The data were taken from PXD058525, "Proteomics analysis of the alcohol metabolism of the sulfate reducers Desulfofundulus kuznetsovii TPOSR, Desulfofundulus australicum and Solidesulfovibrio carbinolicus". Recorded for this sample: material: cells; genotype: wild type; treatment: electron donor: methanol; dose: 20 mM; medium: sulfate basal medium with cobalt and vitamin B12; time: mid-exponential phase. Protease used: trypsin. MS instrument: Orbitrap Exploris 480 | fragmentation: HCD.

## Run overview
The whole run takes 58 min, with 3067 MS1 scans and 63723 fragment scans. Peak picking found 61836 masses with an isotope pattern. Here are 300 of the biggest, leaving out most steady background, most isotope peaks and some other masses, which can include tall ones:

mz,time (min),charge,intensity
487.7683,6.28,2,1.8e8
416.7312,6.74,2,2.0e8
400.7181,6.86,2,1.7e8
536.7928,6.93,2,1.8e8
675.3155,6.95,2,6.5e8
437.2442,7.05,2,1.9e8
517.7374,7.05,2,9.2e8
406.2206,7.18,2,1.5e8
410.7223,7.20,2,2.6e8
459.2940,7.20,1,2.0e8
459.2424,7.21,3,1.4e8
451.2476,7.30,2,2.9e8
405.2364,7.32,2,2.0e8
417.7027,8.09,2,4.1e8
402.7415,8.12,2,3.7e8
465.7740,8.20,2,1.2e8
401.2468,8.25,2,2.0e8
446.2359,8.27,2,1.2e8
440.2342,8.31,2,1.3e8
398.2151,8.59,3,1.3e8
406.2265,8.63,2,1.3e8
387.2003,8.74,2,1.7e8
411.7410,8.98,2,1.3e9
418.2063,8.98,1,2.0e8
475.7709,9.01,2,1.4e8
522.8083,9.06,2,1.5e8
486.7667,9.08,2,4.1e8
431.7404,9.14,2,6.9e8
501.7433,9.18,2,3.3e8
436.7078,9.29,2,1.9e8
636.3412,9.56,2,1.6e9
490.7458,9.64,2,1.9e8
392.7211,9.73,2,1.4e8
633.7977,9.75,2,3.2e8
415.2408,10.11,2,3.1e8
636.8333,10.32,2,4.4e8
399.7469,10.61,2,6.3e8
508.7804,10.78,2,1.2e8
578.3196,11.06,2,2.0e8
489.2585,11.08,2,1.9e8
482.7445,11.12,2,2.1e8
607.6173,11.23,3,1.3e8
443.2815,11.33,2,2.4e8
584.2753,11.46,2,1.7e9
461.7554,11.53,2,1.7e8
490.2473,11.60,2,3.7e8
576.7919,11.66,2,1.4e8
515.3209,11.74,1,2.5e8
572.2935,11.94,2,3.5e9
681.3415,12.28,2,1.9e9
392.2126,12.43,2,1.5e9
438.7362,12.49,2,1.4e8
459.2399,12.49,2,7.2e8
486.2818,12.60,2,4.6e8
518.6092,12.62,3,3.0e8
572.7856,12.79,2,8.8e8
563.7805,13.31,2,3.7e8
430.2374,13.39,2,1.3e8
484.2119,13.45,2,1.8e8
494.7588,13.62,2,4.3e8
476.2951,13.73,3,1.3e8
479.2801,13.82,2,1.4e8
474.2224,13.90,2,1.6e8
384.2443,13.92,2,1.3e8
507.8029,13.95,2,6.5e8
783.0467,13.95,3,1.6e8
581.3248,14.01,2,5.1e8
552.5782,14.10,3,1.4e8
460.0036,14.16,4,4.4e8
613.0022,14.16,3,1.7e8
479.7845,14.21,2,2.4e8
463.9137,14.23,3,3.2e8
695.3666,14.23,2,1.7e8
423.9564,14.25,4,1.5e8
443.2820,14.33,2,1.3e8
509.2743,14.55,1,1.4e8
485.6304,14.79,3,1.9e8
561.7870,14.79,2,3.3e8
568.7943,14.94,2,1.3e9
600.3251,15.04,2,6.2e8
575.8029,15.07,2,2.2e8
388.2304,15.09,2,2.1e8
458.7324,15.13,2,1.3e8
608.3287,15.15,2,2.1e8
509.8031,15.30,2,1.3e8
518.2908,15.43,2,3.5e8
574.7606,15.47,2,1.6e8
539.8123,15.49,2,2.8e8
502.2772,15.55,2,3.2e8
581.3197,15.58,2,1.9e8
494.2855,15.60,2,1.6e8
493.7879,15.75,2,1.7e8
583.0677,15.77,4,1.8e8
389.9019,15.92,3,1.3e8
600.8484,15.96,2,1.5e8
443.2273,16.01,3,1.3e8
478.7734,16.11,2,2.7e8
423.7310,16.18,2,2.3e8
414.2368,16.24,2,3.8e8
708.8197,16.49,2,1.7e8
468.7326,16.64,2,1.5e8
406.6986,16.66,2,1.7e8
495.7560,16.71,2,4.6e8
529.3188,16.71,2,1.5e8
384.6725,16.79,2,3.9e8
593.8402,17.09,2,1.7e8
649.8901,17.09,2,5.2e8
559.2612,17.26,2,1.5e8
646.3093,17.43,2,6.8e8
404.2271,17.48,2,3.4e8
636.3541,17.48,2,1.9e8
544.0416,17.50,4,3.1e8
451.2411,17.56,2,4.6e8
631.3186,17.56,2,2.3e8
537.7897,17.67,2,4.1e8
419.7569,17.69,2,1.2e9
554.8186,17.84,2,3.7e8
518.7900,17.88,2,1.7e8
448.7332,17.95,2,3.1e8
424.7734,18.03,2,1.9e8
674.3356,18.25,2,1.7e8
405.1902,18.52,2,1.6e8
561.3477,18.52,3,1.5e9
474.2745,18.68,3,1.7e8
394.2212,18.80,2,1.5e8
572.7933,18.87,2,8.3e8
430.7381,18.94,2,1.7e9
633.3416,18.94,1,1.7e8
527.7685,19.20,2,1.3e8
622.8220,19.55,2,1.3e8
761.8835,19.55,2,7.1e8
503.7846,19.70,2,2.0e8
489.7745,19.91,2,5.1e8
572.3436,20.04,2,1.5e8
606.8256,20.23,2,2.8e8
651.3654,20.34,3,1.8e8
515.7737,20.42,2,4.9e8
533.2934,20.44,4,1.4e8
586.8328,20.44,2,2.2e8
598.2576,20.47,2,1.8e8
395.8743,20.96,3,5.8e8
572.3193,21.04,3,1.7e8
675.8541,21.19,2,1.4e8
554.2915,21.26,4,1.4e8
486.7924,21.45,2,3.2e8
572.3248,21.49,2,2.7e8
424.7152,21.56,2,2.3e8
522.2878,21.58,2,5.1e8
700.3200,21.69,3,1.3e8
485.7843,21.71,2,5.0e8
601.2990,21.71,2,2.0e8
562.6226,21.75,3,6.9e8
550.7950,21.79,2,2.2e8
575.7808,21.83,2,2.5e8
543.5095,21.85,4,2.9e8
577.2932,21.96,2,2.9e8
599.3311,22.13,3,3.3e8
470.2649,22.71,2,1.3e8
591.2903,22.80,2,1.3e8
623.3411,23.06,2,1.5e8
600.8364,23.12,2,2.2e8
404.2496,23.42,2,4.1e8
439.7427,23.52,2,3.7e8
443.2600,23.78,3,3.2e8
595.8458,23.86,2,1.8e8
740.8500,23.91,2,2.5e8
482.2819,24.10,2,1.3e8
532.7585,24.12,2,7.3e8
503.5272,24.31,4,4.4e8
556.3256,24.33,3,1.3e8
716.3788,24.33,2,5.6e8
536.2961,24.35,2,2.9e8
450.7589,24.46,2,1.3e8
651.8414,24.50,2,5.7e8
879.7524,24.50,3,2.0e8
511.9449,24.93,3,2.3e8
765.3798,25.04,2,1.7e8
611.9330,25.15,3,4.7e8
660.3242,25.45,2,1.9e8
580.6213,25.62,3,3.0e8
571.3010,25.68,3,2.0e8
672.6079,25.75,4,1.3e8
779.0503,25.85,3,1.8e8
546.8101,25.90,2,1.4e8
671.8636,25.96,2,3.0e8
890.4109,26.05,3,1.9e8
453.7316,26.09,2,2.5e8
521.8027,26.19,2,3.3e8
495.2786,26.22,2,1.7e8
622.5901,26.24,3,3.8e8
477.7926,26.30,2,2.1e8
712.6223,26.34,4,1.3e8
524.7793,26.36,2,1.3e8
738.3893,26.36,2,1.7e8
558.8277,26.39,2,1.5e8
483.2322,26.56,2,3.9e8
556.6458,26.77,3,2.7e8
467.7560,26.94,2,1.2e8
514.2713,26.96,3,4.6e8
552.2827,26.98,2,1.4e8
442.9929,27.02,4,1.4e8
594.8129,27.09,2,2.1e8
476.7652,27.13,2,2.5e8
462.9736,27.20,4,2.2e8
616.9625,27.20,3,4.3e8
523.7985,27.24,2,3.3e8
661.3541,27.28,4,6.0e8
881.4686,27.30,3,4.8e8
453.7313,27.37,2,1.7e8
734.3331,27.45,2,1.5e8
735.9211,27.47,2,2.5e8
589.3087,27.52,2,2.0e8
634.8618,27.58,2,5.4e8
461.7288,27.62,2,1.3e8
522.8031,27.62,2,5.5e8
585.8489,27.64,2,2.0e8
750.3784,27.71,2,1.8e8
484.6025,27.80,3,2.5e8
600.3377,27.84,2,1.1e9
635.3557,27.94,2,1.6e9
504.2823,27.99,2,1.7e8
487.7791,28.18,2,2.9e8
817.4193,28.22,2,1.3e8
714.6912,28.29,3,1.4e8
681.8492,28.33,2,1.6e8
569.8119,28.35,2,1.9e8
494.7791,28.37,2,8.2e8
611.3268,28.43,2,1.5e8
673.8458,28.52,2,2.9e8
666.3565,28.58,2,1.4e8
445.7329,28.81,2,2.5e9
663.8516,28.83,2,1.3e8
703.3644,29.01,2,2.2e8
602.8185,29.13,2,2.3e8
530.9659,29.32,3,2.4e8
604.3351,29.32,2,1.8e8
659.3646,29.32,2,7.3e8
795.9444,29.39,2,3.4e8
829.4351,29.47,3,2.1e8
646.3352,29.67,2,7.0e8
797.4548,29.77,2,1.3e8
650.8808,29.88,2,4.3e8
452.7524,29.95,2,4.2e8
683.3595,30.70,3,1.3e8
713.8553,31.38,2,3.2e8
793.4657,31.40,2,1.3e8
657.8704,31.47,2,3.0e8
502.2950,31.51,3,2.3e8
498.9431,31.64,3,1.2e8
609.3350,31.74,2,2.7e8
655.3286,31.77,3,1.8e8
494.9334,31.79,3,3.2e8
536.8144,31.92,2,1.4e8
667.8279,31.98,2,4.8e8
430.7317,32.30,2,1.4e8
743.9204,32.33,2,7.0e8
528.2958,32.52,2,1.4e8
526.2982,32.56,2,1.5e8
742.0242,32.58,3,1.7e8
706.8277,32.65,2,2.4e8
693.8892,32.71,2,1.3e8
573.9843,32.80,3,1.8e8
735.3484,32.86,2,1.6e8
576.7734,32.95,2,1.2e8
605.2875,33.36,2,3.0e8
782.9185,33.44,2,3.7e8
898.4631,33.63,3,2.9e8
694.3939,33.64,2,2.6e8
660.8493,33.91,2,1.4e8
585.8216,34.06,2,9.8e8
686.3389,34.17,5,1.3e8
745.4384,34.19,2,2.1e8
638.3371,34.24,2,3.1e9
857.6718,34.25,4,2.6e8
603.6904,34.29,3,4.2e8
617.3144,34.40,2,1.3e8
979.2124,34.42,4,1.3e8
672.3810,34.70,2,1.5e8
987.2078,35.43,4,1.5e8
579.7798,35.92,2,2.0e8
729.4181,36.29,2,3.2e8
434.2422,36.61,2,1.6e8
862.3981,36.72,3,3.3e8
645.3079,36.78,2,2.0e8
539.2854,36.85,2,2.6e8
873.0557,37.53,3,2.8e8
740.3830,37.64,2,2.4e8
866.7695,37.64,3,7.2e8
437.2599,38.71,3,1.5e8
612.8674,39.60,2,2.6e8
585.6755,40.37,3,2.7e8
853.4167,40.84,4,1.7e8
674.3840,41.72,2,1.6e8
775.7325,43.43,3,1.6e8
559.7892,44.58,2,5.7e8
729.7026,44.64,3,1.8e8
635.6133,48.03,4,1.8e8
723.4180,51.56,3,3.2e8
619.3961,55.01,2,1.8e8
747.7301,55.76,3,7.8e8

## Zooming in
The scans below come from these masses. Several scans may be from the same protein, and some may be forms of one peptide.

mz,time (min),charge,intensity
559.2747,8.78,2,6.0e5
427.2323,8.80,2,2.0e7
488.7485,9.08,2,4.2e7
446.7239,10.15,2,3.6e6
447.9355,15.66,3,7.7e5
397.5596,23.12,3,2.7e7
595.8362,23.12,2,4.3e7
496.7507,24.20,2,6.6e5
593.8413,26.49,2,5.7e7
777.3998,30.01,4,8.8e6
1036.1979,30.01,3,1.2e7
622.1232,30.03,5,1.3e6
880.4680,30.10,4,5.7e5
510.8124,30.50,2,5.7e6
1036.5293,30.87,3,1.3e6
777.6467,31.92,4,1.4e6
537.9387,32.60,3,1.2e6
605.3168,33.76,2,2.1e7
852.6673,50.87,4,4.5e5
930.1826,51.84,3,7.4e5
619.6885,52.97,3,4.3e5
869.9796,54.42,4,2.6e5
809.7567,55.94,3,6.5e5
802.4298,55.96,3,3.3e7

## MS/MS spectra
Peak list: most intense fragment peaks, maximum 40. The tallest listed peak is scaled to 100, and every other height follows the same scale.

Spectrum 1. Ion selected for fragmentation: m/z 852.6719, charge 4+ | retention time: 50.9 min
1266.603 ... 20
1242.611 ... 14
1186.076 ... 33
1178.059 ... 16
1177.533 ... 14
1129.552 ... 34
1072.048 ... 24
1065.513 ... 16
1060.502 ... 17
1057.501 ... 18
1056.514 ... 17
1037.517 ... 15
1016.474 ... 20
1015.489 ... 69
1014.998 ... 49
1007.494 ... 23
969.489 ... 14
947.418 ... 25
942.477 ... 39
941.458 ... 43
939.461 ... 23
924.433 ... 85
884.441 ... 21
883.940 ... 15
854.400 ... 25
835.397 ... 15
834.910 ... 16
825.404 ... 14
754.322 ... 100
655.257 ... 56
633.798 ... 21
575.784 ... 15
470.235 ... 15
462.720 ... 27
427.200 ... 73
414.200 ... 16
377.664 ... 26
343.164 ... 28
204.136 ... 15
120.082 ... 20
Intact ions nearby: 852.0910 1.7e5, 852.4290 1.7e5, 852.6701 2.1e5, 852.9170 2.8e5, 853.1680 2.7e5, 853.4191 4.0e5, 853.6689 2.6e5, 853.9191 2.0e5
Possible identities:
1. HAEAMDVVAINDLFDVATNAHLLSYDTNYGK, 0.90
Peak assignments: {"204.136": "y2", "947.418": "y8", "1060.502": "y9", "883.940": "y16^2", "941.458": "y17^2", "1014.998": "y18^2", "1186.076": "y21^2", "1242.611": "y22^2", "655.257": "b6", "754.322": "b7", "377.664": "b7^2", "427.200": "b8^2", "924.433": "b9", "462.720": "b9^2", "1037.517": "b10", "1266.603": "b12", "633.798": "b12^2", "825.404": "y15-H2O^2", "343.164": "internal IND", "414.200": "internal AIND", "120.082": "imm F", "884.441": "y16^2+i"}

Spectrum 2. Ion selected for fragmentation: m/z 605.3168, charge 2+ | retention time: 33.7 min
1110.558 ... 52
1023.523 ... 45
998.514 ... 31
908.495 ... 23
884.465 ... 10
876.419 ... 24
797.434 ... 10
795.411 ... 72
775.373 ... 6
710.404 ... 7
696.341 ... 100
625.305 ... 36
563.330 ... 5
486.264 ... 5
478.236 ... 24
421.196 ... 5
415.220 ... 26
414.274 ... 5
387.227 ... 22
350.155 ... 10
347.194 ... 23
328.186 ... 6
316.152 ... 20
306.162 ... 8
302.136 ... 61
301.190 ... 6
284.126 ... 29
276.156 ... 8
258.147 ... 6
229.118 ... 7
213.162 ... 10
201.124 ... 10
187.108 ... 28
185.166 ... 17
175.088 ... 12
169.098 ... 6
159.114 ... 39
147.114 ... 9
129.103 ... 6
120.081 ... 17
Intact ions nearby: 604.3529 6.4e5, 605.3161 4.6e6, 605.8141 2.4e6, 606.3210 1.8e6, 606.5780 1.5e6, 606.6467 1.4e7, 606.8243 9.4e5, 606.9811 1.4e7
Possible identities:
1. VSDLVAFMAEK, 0.99
Peak assignments: {"147.114": "y1", "276.156": "y2", "347.194": "y3", "478.236": "y4", "625.305": "y5", "696.341": "y6", "795.411": "y7", "908.495": "y8", "1023.523": "y9", "1110.558": "y10", "187.108": "b2", "302.136": "b3", "415.220": "b4", "129.103": "y1-H2O", "258.147": "y2-H2O", "169.098": "b2-H2O", "284.126": "b3-H2O", "159.114": "a2", "387.227": "a4", "185.166": "internal LV-CO", "201.124": "internal DL-CO", "213.162": "internal LV", "229.118": "internal DL", "316.152": "internal SDL", "328.186": "internal DLV", "350.155": "internal AFM", "120.081": "imm F"}
Likely interfering peptide: FWTDMDLGPK/2 at m/z 605.29, with y3 301.190, y4 414.274, y7 775.373, y8 876.419

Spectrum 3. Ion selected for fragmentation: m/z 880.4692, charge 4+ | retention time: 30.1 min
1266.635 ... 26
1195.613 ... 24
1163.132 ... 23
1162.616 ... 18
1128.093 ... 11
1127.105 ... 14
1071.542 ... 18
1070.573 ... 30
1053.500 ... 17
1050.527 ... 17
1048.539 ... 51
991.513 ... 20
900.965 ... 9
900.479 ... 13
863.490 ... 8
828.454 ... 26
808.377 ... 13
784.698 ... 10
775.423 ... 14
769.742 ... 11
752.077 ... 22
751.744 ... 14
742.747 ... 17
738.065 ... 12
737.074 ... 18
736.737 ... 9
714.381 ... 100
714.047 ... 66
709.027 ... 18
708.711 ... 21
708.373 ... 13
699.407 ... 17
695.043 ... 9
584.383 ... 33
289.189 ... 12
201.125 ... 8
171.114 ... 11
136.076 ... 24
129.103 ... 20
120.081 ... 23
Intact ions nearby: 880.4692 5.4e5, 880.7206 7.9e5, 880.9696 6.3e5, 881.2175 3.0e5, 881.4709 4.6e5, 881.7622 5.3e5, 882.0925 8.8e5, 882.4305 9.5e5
Possible identities:
1. LAVKN[+0.9840]GVHDALKDHLIENNGIAFGYEDPVVAAK, 0.65
2. something unlisted, 0.35
Peak assignments: {"289.189": "y3", "584.383": "y6", "699.407": "y7", "828.454": "y8", "991.513": "y9", "1048.539": "y10", "1195.613": "y11", "1266.635": "y12", "900.479": "y25^3", "863.490": "b16^2", "695.043": "b19^3", "1070.573": "b20^2", "714.047": "b20^3", "1127.105": "b21^2", "751.744": "b21^3", "1162.616": "b22^2", "775.423": "b22^3", "129.103": "y1-H2O", "201.125": "y2-NH3", "171.114": "internal AV", "120.081": "imm F", "136.076": "imm Y", "714.381": "b20^3+i", "752.077": "b21^3+i"}

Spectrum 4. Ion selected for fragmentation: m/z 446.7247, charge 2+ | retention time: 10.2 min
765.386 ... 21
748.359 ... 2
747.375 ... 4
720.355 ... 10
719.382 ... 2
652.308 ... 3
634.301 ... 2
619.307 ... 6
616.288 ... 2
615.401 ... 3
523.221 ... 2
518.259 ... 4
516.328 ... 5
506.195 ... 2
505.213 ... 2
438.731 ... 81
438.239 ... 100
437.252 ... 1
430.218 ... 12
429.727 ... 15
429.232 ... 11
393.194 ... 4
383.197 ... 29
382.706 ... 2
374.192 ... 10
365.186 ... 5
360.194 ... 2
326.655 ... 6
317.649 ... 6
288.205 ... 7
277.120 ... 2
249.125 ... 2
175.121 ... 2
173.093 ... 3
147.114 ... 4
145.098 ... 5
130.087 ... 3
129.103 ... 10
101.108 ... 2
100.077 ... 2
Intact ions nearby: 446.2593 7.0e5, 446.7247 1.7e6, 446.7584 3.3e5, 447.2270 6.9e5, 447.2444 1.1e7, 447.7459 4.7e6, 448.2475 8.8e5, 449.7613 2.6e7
Possible identities:
1. ATTTDDLR, 0.90
Peak assignments: {"175.121": "y1", "288.205": "y2", "518.259": "y4", "619.307": "y5", "720.355": "y6", "173.093": "b2", "145.098": "a2"}

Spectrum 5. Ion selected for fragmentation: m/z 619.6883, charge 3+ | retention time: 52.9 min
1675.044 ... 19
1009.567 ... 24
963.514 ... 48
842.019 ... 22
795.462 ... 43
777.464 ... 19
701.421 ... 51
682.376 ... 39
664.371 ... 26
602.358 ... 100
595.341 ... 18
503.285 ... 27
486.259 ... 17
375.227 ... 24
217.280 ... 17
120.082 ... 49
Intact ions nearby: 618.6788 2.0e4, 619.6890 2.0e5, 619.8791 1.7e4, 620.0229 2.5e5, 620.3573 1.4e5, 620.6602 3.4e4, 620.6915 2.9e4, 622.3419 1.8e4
Possible identities:
1. VPTPTVSLVDFVVQLDK, 0.98
Peak assignments: {"375.227": "y3", "503.285": "y4", "602.358": "y5", "701.421": "y6", "963.514": "y8", "595.341": "b6", "682.376": "b7", "795.462": "b8", "1009.567": "b10", "486.259": "y4-NH3", "664.371": "b7-H2O", "777.464": "b8-H2O", "120.082": "imm F"}

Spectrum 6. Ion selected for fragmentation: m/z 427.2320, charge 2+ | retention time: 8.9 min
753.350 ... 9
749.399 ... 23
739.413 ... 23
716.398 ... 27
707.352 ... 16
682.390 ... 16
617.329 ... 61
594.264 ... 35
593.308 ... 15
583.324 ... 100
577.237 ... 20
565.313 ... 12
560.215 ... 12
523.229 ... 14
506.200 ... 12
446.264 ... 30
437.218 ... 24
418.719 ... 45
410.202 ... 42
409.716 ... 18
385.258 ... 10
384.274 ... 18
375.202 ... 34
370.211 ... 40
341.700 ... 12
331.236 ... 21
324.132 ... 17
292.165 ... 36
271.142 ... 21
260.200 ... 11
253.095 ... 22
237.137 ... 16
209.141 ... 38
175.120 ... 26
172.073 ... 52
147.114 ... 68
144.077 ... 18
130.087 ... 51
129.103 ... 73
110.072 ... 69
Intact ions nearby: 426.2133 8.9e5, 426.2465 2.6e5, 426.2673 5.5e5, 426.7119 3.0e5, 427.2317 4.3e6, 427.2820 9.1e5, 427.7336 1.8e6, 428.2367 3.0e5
Possible identities:
1. NGVHDALK, 0.99
Peak assignments: {"147.114": "y1", "260.200": "y2", "331.236": "y3", "446.264": "y4", "583.324": "y5", "292.165": "y5^2", "682.390": "y6", "341.700": "y6^2", "739.413": "y7", "370.211": "y7^2", "172.073": "b2", "271.142": "b3", "523.229": "b5", "594.264": "b6", "707.352": "b7", "129.103": "y1-H2O", "130.087": "y1-NH3", "565.313": "y5-H2O", "506.200": "b5-NH3", "577.237": "b6-NH3", "144.077": "a2", "418.719": "precursor-NH3^2", "209.141": "internal VH-CO", "237.137": "internal VH", "253.095": "internal HD", "324.132": "internal HDA", "437.218": "internal HDAL", "110.072": "imm H"}

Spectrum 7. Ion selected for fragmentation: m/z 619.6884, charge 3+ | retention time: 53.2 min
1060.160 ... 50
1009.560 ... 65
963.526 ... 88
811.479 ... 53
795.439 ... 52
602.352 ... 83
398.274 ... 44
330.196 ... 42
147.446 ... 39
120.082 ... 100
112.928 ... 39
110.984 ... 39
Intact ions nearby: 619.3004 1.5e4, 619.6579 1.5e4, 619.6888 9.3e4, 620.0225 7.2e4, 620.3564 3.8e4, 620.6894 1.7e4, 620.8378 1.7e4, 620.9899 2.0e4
The same precursor as scan 5 and at about the same time. Shared peaks include scan 5's b10, y5 and y8.
Possible identities:
1. VPTPTVSLVDFVVQLDK, 0.60
2. something unlisted, 0.40
Peak assignments: {"602.352": "y5", "963.526": "y8", "1009.560": "b10", "120.082": "imm F"}

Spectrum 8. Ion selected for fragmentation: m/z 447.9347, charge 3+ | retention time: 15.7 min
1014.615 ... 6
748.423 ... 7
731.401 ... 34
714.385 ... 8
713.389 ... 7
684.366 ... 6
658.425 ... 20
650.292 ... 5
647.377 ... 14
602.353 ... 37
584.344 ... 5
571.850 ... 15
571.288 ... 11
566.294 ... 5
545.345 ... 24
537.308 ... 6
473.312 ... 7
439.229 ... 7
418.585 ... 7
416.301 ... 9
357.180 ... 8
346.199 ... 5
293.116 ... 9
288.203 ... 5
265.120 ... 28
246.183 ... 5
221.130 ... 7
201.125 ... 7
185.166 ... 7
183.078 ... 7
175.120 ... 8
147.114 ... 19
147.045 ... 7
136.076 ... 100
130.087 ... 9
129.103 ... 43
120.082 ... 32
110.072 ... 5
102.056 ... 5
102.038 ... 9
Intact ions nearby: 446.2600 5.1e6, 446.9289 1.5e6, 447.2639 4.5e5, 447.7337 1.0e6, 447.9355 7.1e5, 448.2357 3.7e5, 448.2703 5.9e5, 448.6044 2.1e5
Possible identities:
1. AQKNEIIEKLR, 0.99
Peak assignments: {"175.120": "y1", "288.203": "y2", "416.301": "y3", "545.345": "y4", "658.425": "y5", "1014.615": "y8", "571.850": "y9^2", "571.288": "b5", "684.366": "b6", "584.344": "b10^2", "183.078": "b2-NH3", "102.056": "imm E"}

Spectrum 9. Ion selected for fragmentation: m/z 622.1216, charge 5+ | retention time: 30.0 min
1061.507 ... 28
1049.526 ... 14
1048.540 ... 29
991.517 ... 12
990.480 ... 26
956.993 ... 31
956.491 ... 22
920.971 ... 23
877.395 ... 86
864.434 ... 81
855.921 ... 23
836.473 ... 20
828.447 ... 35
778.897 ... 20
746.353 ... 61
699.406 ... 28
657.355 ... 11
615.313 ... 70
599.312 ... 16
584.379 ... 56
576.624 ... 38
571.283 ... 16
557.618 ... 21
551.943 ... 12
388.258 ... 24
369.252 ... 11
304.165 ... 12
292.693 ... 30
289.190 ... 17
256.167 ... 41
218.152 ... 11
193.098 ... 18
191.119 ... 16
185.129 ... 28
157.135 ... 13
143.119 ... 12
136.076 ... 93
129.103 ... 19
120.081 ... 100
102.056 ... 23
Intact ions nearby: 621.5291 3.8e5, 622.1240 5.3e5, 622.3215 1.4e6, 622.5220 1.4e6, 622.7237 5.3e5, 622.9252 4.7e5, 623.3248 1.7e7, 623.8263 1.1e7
Possible identities:
1. NGVHDALKDHLIENNGIAFGYEDPVVAAK, 0.99
Peak assignments: {"218.152": "y2", "289.190": "y3", "388.258": "y4", "584.379": "y6", "292.693": "y6^2", "699.406": "y7", "828.447": "y8", "991.517": "y9", "1048.540": "y10", "599.312": "y28^5", "657.355": "b12^2", "778.897": "b14^2", "557.618": "b15^3", "864.434": "b16^2", "576.624": "b16^3", "920.971": "b17^2", "956.491": "b18^2", "129.103": "y1-H2O", "855.921": "b16-NH3^2", "1049.526": "b20-H2O^2", "157.135": "internal AL-CO", "185.129": "internal AL", "102.056": "imm E", "120.081": "imm F", "136.076": "imm Y", "956.993": "b18^2+i"}

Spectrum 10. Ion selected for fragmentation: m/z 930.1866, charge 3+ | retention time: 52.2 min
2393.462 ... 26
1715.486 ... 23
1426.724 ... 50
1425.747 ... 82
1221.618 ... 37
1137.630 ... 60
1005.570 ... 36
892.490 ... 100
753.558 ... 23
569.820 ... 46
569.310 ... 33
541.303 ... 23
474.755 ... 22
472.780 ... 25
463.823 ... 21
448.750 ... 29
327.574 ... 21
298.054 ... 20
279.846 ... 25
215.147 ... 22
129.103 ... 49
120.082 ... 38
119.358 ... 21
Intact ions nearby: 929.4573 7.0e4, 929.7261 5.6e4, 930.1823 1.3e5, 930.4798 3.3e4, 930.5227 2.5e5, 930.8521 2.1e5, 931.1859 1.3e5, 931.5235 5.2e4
Possible identities:
1. AALKTAADGPLAGILGFSELPLVSSDFK, 0.60
2. something unlisted, 0.40
Peak assignments: {"892.490": "y8", "1005.570": "y9", "1221.618": "y11", "1425.747": "y13", "448.750": "b10^2", "1137.630": "b13", "569.310": "b13^2", "129.103": "y1-H2O", "120.082": "imm F"}

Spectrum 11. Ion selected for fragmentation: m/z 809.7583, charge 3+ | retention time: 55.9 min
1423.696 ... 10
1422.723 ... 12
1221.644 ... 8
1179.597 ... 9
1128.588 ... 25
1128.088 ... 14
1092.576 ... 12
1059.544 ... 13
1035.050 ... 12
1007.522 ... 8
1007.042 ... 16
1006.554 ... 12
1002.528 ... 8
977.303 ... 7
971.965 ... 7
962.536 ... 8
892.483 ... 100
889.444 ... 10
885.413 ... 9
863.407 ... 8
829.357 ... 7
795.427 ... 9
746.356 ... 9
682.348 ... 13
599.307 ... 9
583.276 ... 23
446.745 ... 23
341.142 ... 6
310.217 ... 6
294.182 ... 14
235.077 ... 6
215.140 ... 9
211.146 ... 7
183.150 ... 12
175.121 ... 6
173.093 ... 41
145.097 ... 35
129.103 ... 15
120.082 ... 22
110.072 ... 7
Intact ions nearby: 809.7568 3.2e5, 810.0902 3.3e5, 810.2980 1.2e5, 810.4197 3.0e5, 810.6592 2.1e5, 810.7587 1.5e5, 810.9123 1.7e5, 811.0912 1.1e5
Possible identities: not identified

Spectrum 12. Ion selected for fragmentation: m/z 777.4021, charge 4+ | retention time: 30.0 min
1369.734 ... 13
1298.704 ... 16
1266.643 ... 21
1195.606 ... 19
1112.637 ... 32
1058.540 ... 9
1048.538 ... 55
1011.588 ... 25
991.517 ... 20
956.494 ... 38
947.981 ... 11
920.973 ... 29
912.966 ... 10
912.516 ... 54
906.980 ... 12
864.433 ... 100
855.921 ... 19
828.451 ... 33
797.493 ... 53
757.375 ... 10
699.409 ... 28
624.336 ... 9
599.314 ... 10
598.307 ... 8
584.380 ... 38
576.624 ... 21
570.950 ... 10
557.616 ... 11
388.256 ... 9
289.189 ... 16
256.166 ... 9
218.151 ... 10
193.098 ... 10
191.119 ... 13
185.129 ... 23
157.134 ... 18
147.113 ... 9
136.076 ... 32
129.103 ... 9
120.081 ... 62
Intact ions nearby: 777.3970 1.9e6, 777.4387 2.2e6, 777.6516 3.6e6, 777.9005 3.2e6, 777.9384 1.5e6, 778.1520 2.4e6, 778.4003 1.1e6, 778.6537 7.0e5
The same neutral mass as scan 9, in a different charge state and at about the same time. Shared peaks include scan 9's y2, y3, y4, y6, y7, y8, y9 and y10.
Possible identities:
1. NGVHDALKDHLIENNGIAFGYEDPVVAAK, 0.90
Peak assignments: {"147.113": "y1", "218.151": "y2", "289.189": "y3", "388.256": "y4", "584.380": "y6", "699.409": "y7", "828.451": "y8", "991.517": "y9", "1048.538": "y10", "1195.606": "y11", "598.307": "y11^2", "1266.643": "y12", "557.616": "b15^3", "864.433": "b16^2", "576.624": "b16^3", "920.973": "b17^2", "956.494": "b18^2", "1058.540": "b20^2", "129.103": "y1-H2O", "855.921": "b16-NH3^2", "947.981": "b18-NH3^2", "157.134": "internal AL-CO", "185.129": "internal AL", "120.081": "imm F", "136.076": "imm Y"}

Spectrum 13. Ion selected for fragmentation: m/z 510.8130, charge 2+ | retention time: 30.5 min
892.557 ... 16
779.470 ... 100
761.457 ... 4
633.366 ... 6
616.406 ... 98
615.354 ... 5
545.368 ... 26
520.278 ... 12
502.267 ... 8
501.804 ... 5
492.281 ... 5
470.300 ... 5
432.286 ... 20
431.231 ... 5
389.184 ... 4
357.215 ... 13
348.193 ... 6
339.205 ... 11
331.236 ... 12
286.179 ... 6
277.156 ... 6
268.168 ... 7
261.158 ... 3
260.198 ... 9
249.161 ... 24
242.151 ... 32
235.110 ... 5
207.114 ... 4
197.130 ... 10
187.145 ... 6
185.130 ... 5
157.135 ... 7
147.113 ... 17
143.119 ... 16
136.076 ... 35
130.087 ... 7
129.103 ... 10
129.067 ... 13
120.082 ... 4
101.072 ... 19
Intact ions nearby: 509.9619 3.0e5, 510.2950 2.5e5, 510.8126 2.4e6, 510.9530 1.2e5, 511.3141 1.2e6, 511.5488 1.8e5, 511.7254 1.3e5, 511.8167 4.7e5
Possible identities:
1. GALYALTAIK, 0.99
Peak assignments: {"147.113": "y1", "260.198": "y2", "331.236": "y3", "432.286": "y4", "545.368": "y5", "616.406": "y6", "779.470": "y7", "892.557": "y8", "129.067": "b2", "242.151": "b3", "129.103": "y1-H2O", "130.087": "y1-NH3", "761.457": "y7-H2O", "101.072": "a2", "501.804": "precursor-H2O^2", "157.135": "internal AL-CO", "185.130": "internal AL", "207.114": "internal YA-CO", "235.110": "internal YA", "249.161": "internal LY-CO", "268.168": "internal ALT-H2O", "277.156": "internal LY", "286.179": "internal ALT", "348.193": "internal ALY", "357.215": "internal ALTA", "136.076": "imm Y"}

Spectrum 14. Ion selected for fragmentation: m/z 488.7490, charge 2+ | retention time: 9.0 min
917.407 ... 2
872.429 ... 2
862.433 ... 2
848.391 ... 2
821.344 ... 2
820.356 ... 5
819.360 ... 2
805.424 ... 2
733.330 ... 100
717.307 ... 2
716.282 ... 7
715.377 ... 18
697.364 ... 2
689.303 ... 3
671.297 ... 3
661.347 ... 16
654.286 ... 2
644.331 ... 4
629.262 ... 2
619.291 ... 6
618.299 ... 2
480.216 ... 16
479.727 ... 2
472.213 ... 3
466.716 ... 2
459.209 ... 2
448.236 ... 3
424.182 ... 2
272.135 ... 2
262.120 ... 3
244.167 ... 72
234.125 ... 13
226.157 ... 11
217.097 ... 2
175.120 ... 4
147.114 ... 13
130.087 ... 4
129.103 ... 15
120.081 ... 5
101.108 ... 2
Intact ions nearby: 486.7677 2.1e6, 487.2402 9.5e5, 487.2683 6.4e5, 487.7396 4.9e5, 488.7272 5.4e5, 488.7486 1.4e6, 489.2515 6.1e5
Possible identities:
1. NFAERDPK, 0.99
Peak assignments: {"147.114": "y1", "244.167": "y2", "715.377": "y6", "262.120": "b2", "618.299": "b5", "733.330": "b6", "129.103": "y1-H2O", "130.087": "y1-NH3", "226.157": "y2-H2O", "697.364": "y6-H2O", "234.125": "a2", "272.135": "internal RD", "101.108": "imm K", "120.081": "imm F"}

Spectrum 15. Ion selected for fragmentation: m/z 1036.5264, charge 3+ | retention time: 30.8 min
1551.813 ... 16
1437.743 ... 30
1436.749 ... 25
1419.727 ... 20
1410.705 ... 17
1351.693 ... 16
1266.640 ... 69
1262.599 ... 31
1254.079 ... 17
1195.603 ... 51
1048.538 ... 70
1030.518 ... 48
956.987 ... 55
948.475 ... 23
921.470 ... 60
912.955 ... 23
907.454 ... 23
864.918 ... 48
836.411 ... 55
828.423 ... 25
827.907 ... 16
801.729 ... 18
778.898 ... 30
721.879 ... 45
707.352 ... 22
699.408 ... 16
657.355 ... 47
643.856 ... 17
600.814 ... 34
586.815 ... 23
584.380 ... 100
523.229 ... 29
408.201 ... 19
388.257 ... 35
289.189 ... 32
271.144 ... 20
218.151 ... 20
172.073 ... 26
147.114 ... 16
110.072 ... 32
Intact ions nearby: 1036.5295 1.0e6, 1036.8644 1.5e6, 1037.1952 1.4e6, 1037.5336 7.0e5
Against scan 12, this peptide measures about 0.98 Da heavier. Shared peaks include scan 12's y2, y3, y4, y6, y7, y10, y11 and y12. Moved by the same mass, divided by the ion's charge: scan 12's b16^2 to 864.918, b17^2 to 921.470, b18^2 to 956.987.
Possible identities:
1. NGVHDALKDHLIENN[+0.9840]GIAFGYEDPVVAAK, 0.98
Peak assignments: {"147.114": "y1", "218.151": "y2", "289.189": "y3", "388.257": "y4", "584.380": "y6", "699.408": "y7", "1048.538": "y10", "1195.603": "y11", "1266.640": "y12", "1436.749": "y14", "172.073": "b2", "271.144": "b3", "408.201": "b4", "523.229": "b5", "707.352": "b7", "600.814": "b11^2", "657.355": "b12^2", "721.879": "b13^2", "778.898": "b14^2", "836.411": "b15^2", "864.918": "b16^2", "921.470": "b17^2", "956.987": "b18^2", "1030.518": "b19^2", "1262.599": "b23^2", "1419.727": "y14-NH3", "1410.705": "y26-NH3^2", "827.907": "b15-NH3^2", "912.955": "b17-NH3^2", "948.475": "b18-NH3^2", "1254.079": "b23-NH3^2", "110.072": "imm H", "1437.743": "y14+i"}

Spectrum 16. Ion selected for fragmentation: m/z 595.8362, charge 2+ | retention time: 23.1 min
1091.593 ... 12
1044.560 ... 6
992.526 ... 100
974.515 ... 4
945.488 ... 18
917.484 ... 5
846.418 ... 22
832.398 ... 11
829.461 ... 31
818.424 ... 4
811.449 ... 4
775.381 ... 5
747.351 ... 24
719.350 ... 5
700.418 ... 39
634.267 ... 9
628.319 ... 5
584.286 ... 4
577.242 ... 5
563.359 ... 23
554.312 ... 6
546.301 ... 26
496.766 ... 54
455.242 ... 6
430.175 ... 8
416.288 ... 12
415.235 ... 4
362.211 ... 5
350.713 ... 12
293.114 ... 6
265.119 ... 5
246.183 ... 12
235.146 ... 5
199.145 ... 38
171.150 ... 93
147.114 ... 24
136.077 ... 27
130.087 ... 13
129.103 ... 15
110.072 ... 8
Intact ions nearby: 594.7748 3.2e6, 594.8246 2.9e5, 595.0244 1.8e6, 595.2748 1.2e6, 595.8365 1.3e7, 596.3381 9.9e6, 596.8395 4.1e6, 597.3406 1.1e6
Possible identities:
1. VVYEHFGIVK, 0.99
Peak assignments: {"147.114": "y1", "246.183": "y2", "416.288": "y4", "563.359": "y5", "700.418": "y6", "350.713": "y6^2", "829.461": "y7", "415.235": "y7^2", "992.526": "y8", "496.766": "y8^2", "1091.593": "y9", "546.301": "y9^2", "199.145": "b2", "362.211": "b3", "628.319": "b5", "775.381": "b6", "832.398": "b7", "945.488": "b8", "1044.560": "b9", "129.103": "y1-H2O", "130.087": "y1-NH3", "811.449": "y7-H2O", "974.515": "y8-H2O", "171.150": "a2", "265.119": "internal YE-CO", "293.114": "internal YE", "430.175": "internal YEH", "455.242": "internal HFGI", "577.242": "internal YEHF", "110.072": "imm H", "136.077": "imm Y"}

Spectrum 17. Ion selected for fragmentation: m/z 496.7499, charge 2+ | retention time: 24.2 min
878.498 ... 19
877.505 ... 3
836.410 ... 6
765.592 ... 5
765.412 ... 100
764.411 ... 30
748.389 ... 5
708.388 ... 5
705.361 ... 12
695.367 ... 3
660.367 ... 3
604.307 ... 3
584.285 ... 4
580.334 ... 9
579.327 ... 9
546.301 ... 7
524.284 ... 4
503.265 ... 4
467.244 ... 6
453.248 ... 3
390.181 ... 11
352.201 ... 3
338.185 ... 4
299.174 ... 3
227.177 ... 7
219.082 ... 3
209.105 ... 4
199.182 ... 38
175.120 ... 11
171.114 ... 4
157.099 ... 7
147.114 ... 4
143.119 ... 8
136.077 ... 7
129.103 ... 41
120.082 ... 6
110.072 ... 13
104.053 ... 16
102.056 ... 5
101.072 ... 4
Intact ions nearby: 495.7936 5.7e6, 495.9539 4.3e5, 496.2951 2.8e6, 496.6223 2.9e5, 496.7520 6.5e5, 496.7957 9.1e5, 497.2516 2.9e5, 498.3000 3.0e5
Possible identities:
1. GVMTTIHAY, 0.85
2. something unlisted, 0.15
Peak assignments: {"390.181": "y3", "503.265": "y4", "604.307": "y5", "705.361": "y6", "836.410": "y7", "157.099": "b2", "129.103": "a2", "352.201": "internal TIH", "453.248": "internal TTIH", "104.053": "imm M", "110.072": "imm H", "136.077": "imm Y"}

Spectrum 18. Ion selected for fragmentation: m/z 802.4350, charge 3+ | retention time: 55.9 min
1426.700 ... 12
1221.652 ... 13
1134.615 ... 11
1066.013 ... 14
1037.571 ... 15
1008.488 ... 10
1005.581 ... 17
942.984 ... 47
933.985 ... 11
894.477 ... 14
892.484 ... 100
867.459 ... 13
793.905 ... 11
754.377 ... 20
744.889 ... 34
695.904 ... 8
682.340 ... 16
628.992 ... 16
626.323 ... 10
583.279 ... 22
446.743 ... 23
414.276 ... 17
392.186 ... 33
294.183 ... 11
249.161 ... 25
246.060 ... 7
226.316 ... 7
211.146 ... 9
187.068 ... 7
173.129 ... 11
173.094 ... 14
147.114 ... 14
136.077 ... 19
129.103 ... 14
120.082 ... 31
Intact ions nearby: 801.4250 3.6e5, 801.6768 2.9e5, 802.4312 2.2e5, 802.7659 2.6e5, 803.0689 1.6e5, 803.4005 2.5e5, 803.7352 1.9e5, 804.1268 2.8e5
Possible identities:
1. TAADGPLAGILGFSELPLVSSDFK, 0.90
Peak assignments: {"147.114": "y1", "294.183": "y2", "583.279": "y5", "682.340": "y6", "892.484": "y8", "446.743": "y8^2", "1005.581": "y9", "1134.615": "y10", "1221.652": "y11", "173.094": "b2", "626.323": "b7", "754.377": "b9", "867.459": "b10", "1037.571": "b12", "129.103": "y1-H2O", "392.186": "y3-NH3", "211.146": "internal PL", "120.082": "imm F"}

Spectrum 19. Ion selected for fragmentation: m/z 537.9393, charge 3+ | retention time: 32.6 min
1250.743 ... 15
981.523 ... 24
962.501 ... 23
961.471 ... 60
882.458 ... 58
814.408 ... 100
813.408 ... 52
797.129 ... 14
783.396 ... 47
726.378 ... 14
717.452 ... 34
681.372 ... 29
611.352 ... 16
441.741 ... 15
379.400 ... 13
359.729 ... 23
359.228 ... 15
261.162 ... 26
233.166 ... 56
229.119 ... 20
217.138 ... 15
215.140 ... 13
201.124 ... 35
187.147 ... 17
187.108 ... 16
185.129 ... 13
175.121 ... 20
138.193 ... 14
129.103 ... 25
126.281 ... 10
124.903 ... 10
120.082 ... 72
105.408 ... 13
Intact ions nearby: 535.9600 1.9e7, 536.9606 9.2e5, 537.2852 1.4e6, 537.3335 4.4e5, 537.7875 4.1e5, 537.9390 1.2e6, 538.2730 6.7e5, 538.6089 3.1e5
Possible identities:
1. VEGDVMVVGDWHIR, 0.99
Peak assignments: {"175.121": "y1", "611.352": "y4", "726.378": "y5", "783.396": "y6", "882.458": "y7", "441.741": "y7^2", "981.523": "y8", "229.119": "b2", "201.124": "a2"}

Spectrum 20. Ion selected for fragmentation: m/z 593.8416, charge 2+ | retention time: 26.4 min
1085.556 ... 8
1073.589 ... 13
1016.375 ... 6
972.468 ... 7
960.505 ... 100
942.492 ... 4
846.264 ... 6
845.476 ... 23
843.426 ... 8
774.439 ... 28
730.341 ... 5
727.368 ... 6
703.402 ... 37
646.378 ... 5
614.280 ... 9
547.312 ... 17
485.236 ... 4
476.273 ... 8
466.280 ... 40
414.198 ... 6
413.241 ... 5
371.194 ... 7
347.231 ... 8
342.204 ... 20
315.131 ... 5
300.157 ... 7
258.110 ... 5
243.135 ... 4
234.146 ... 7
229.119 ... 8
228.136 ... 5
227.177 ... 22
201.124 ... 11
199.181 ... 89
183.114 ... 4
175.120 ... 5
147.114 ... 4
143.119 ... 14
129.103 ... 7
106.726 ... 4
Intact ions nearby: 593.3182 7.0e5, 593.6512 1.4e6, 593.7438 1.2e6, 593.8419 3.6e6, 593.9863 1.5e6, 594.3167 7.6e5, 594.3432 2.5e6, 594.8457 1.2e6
Possible identities:
1. IIDAAGVAELSK, 0.99
Peak assignments: {"147.114": "y1", "234.146": "y2", "347.231": "y3", "476.273": "y4", "547.312": "y5", "646.378": "y6", "703.402": "y7", "774.439": "y8", "845.476": "y9", "960.505": "y10", "1073.589": "y11", "227.177": "b2", "342.204": "b3", "413.241": "b4", "129.103": "y1-H2O", "942.492": "y10-H2O", "199.181": "a2", "183.114": "internal LS-H2O", "201.124": "internal LS", "228.136": "internal AGV", "229.119": "internal ID", "243.135": "internal EL", "258.110": "internal DAA", "300.157": "internal IDA", "315.131": "internal DAAG", "371.194": "internal IDAA"}

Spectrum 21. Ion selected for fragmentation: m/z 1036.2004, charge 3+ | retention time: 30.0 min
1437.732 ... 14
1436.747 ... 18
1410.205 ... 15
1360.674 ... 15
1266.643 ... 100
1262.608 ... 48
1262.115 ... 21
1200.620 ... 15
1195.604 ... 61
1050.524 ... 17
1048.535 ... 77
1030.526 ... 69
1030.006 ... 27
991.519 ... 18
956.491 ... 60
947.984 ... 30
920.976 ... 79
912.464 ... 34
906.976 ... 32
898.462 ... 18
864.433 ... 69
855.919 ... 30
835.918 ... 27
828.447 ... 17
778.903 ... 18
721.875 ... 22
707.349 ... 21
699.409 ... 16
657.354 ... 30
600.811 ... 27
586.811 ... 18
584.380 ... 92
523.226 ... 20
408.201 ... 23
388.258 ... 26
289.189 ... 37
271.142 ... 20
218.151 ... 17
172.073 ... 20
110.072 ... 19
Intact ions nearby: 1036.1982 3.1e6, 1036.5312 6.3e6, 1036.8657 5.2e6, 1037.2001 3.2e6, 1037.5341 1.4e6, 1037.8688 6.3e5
The same neutral mass as scan 12, at another charge and at about the same time. The peaks in common include scan 12's y4, y6, y7, y8, y9, y10, y11 and y12.
Possible identities:
1. NGVHDALKDHLIENNGIAFGYEDPVVAAK, 0.99
Peak assignments: {"218.151": "y2", "289.189": "y3", "388.258": "y4", "584.380": "y6", "699.409": "y7", "828.447": "y8", "991.519": "y9", "1048.535": "y10", "1195.604": "y11", "1266.643": "y12", "1436.747": "y14", "172.073": "b2", "271.142": "b3", "408.201": "b4", "523.226": "b5", "707.349": "b7", "1200.620": "b11", "600.811": "b11^2", "657.354": "b12^2", "721.875": "b13^2", "778.903": "b14^2", "835.918": "b15^2", "864.433": "b16^2", "920.976": "b17^2", "956.491": "b18^2", "1262.115": "b23^2", "1410.205": "y26-NH3^2", "855.919": "b16-NH3^2", "912.464": "b17-NH3^2", "947.984": "b18-NH3^2", "1030.526": "precursor-NH3^3", "110.072": "imm H", "1262.608": "b23^2+i"}

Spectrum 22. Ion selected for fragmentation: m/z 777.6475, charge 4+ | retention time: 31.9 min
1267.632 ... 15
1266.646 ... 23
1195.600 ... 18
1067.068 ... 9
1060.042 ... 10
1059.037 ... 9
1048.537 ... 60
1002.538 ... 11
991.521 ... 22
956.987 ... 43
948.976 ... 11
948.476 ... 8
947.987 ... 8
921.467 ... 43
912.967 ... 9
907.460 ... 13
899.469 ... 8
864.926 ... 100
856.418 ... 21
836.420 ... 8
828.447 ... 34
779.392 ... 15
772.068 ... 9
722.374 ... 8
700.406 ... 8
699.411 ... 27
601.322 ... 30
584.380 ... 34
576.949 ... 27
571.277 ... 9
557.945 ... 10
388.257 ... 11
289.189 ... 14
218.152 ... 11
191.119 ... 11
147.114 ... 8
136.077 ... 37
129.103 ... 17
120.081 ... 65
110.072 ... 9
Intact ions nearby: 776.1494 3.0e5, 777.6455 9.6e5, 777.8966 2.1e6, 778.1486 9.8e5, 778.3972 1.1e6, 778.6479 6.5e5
Possible identities:
1. N[+0.9840]GVHDALKDHLIENNGIAFGYEDPVVAAK, 0.35
2. NGVHDALKDHLIEN[+0.9840]NGIAFGYEDPVVAAK, 0.15
3. something unlisted, 0.50
These differ only in where the modification sits.
Peak assignments for the first candidate: {"147.114": "y1", "218.152": "y2", "289.189": "y3", "388.257": "y4", "584.380": "y6", "699.411": "y7", "828.447": "y8", "991.521": "y9", "1048.537": "y10", "1195.600": "y11", "1266.646": "y12", "836.420": "b8", "722.374": "b13^2", "779.392": "b14^2", "557.945": "b15^3", "864.926": "b16^2", "576.949": "b16^3", "921.467": "b17^2", "956.987": "b18^2", "1059.037": "b20^2", "129.103": "y1-H2O", "856.418": "b16-NH3^2", "912.967": "b17-NH3^2", "947.987": "b18-H2O^2", "948.476": "b18-NH3^2", "110.072": "imm H", "120.081": "imm F", "136.077": "imm Y", "948.976": "b18-NH3^2+i"}

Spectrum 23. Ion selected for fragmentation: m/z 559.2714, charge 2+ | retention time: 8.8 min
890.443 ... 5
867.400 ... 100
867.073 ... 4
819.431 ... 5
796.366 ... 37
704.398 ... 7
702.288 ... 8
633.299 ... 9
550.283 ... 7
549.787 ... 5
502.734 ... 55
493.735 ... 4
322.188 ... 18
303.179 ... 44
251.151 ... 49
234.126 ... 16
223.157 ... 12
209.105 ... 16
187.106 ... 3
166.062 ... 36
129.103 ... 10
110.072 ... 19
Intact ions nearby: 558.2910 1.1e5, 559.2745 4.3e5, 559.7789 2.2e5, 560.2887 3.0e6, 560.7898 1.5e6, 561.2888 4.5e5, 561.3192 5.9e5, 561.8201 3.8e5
Possible identities:
1. IHAYTNDQR, 0.90
Peak assignments: {"303.179": "y2", "633.299": "y5", "796.366": "y6", "867.400": "y7", "502.734": "y8^2", "251.151": "b2", "322.188": "b3", "234.126": "b4-H2O^2", "223.157": "a2", "209.105": "internal HA", "110.072": "imm H"}

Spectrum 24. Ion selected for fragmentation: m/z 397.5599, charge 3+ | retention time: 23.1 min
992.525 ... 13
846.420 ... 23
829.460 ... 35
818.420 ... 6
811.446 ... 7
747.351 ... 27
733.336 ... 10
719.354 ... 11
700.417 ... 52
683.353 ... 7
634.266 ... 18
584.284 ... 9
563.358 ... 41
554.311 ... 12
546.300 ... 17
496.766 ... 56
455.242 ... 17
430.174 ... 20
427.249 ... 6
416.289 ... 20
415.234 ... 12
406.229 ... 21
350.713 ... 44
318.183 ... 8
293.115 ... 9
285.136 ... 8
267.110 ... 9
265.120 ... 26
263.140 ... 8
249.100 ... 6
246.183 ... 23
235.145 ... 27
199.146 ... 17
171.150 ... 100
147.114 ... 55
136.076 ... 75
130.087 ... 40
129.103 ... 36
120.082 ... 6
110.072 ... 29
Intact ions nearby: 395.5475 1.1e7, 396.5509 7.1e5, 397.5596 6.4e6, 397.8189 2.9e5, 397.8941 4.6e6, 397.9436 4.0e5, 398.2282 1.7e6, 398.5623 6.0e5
Same neutral mass as scan 16, at another charge and at about the same time. The peaks in common include that scan's y5, y6, y6^2, y7, y7^2, y8, y8^2 and y9^2.
Possible identities:
1. VVYEHFGIVK, 0.99
Peak assignments: {"147.114": "y1", "246.183": "y2", "416.289": "y4", "563.358": "y5", "700.417": "y6", "350.713": "y6^2", "829.460": "y7", "415.234": "y7^2", "992.525": "y8", "496.766": "y8^2", "546.300": "y9^2", "199.146": "b2", "129.103": "y1-H2O", "130.087": "y1-NH3", "811.446": "y7-H2O", "406.229": "y7-H2O^2", "171.150": "a2", "235.145": "internal VY-CO", "249.100": "internal EH-H2O", "263.140": "internal VY", "265.120": "internal YE-CO", "267.110": "internal EH", "285.136": "internal HF", "293.115": "internal YE", "318.183": "internal FGI", "430.174": "internal YEH", "455.242": "internal HFGI", "110.072": "imm H", "120.082": "imm F", "136.076": "imm Y"}

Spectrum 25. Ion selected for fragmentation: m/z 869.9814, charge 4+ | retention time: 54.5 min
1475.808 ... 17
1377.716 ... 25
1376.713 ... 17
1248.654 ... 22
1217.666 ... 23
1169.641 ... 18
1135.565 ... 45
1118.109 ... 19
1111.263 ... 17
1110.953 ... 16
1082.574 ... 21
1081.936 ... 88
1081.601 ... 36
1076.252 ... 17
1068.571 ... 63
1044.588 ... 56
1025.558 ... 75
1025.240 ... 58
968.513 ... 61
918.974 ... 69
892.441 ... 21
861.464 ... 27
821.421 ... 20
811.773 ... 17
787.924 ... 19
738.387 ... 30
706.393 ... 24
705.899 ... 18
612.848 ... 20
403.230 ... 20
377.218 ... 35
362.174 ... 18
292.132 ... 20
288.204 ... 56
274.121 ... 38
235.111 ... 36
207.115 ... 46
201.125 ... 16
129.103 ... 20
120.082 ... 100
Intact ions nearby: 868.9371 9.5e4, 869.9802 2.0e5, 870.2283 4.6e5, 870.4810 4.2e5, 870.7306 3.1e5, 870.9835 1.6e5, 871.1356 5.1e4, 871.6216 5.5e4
Possible identities:
1. FSGLSVRVPTPTVSLVDFVVQLDKATTTDDLR, 0.99
Peak assignments: {"288.204": "y2", "403.230": "y3", "892.441": "y8", "1135.565": "y10", "1248.654": "y11", "1376.713": "y12", "738.387": "y13^2", "787.924": "y14^2", "861.464": "y15^2", "918.974": "y16^2", "968.513": "y17^2", "1068.571": "y19^2", "1118.109": "y20^2", "811.773": "y22^3", "1081.601": "y30^3", "235.111": "b2", "292.132": "b3", "1044.588": "b10", "1025.558": "b29^3", "274.121": "b3-H2O", "612.848": "b12-H2O^2", "705.899": "b14-H2O^2", "706.393": "b14-NH3^2", "207.115": "a2", "201.125": "internal LS", "362.174": "internal VDF", "120.082": "imm F", "1081.936": "y30^3+i", "1377.716": "y12+i"}

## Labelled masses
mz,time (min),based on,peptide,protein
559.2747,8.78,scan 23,IHAYTNDQR,gap
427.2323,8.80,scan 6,NGVHDALK,rplJ
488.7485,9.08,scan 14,NFAERDPK,gap
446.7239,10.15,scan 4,ATTTDDLR,gap
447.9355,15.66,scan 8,AQKNEIIEKLR,rplJ
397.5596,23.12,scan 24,VVYEHFGIVK,gap
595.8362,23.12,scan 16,VVYEHFGIVK,gap
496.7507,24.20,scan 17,GVMTTIHAY,gap
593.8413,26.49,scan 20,IIDAAGVAELSK,rplJ
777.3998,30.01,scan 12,NGVHDALKDHLIENNGIAFGYEDPVVAAK,rplJ
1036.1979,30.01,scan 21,NGVHDALKDHLIENNGIAFGYEDPVVAAK,rplJ
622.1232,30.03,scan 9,NGVHDALKDHLIENNGIAFGYEDPVVAAK,rplJ
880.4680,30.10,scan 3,LAVKN[+0.9840]GVHDALKDHLIENNGIAFGYEDPVVAAK (uncertain),"rplJ, if the peptide is right"
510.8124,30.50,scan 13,GALYALTAIK,rplJ
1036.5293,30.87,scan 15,NGVHDALKDHLIENN[+0.9840]GIAFGYEDPVVAAK,rplJ
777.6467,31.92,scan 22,N[+0.9840]GVHDALKDHLIENNGIAFGYEDPVVAAK (only a guess),"rplJ, if the peptide is right"
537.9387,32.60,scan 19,VEGDVMVVGDWHIR,gap
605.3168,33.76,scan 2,VSDLVAFMAEK,gap
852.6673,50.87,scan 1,HAEAMDVVAINDLFDVATNAHLLSYDTNYGK,gap
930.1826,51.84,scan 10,AALKTAADGPLAGILGFSELPLVSSDFK (uncertain),"gap, if the peptide is right"
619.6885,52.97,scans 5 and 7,VPTPTVSLVDFVVQLDK,gap
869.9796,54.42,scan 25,FSGLSVRVPTPTVSLVDFVVQLDKATTTDDLR,gap
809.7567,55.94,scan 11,unknown,-
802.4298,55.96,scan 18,TAADGPLAGILGFSELPLVSSDFK,gap

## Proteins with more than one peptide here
- Scans 1, 2, 4, 5, 14, 16, 17, 18, 19, 23, 24 and 25: 11 peptides of Glyceraldehyde-3-phosphate dehydrogenase (gap, A0A4P6HN12, Solidesulfovibrio carbinolicus). These scans cover residues 26-56, 63-84, 166-189, 230-261, 266-289 and 326-336 of its 338 residues. Scans 7 and 10 may belong here too.
- Scans 6, 8, 9, 12, 13, 15, 20 and 21: 5 peptides of Large ribosomal subunit protein uL10 (rplJ, A0A4P6HP54, Solidesulfovibrio carbinolicus). These scans cover residues 4-14, 64-92, 115-126 and 158-167 of its 173 residues. Scans 3 and 22 may belong here too.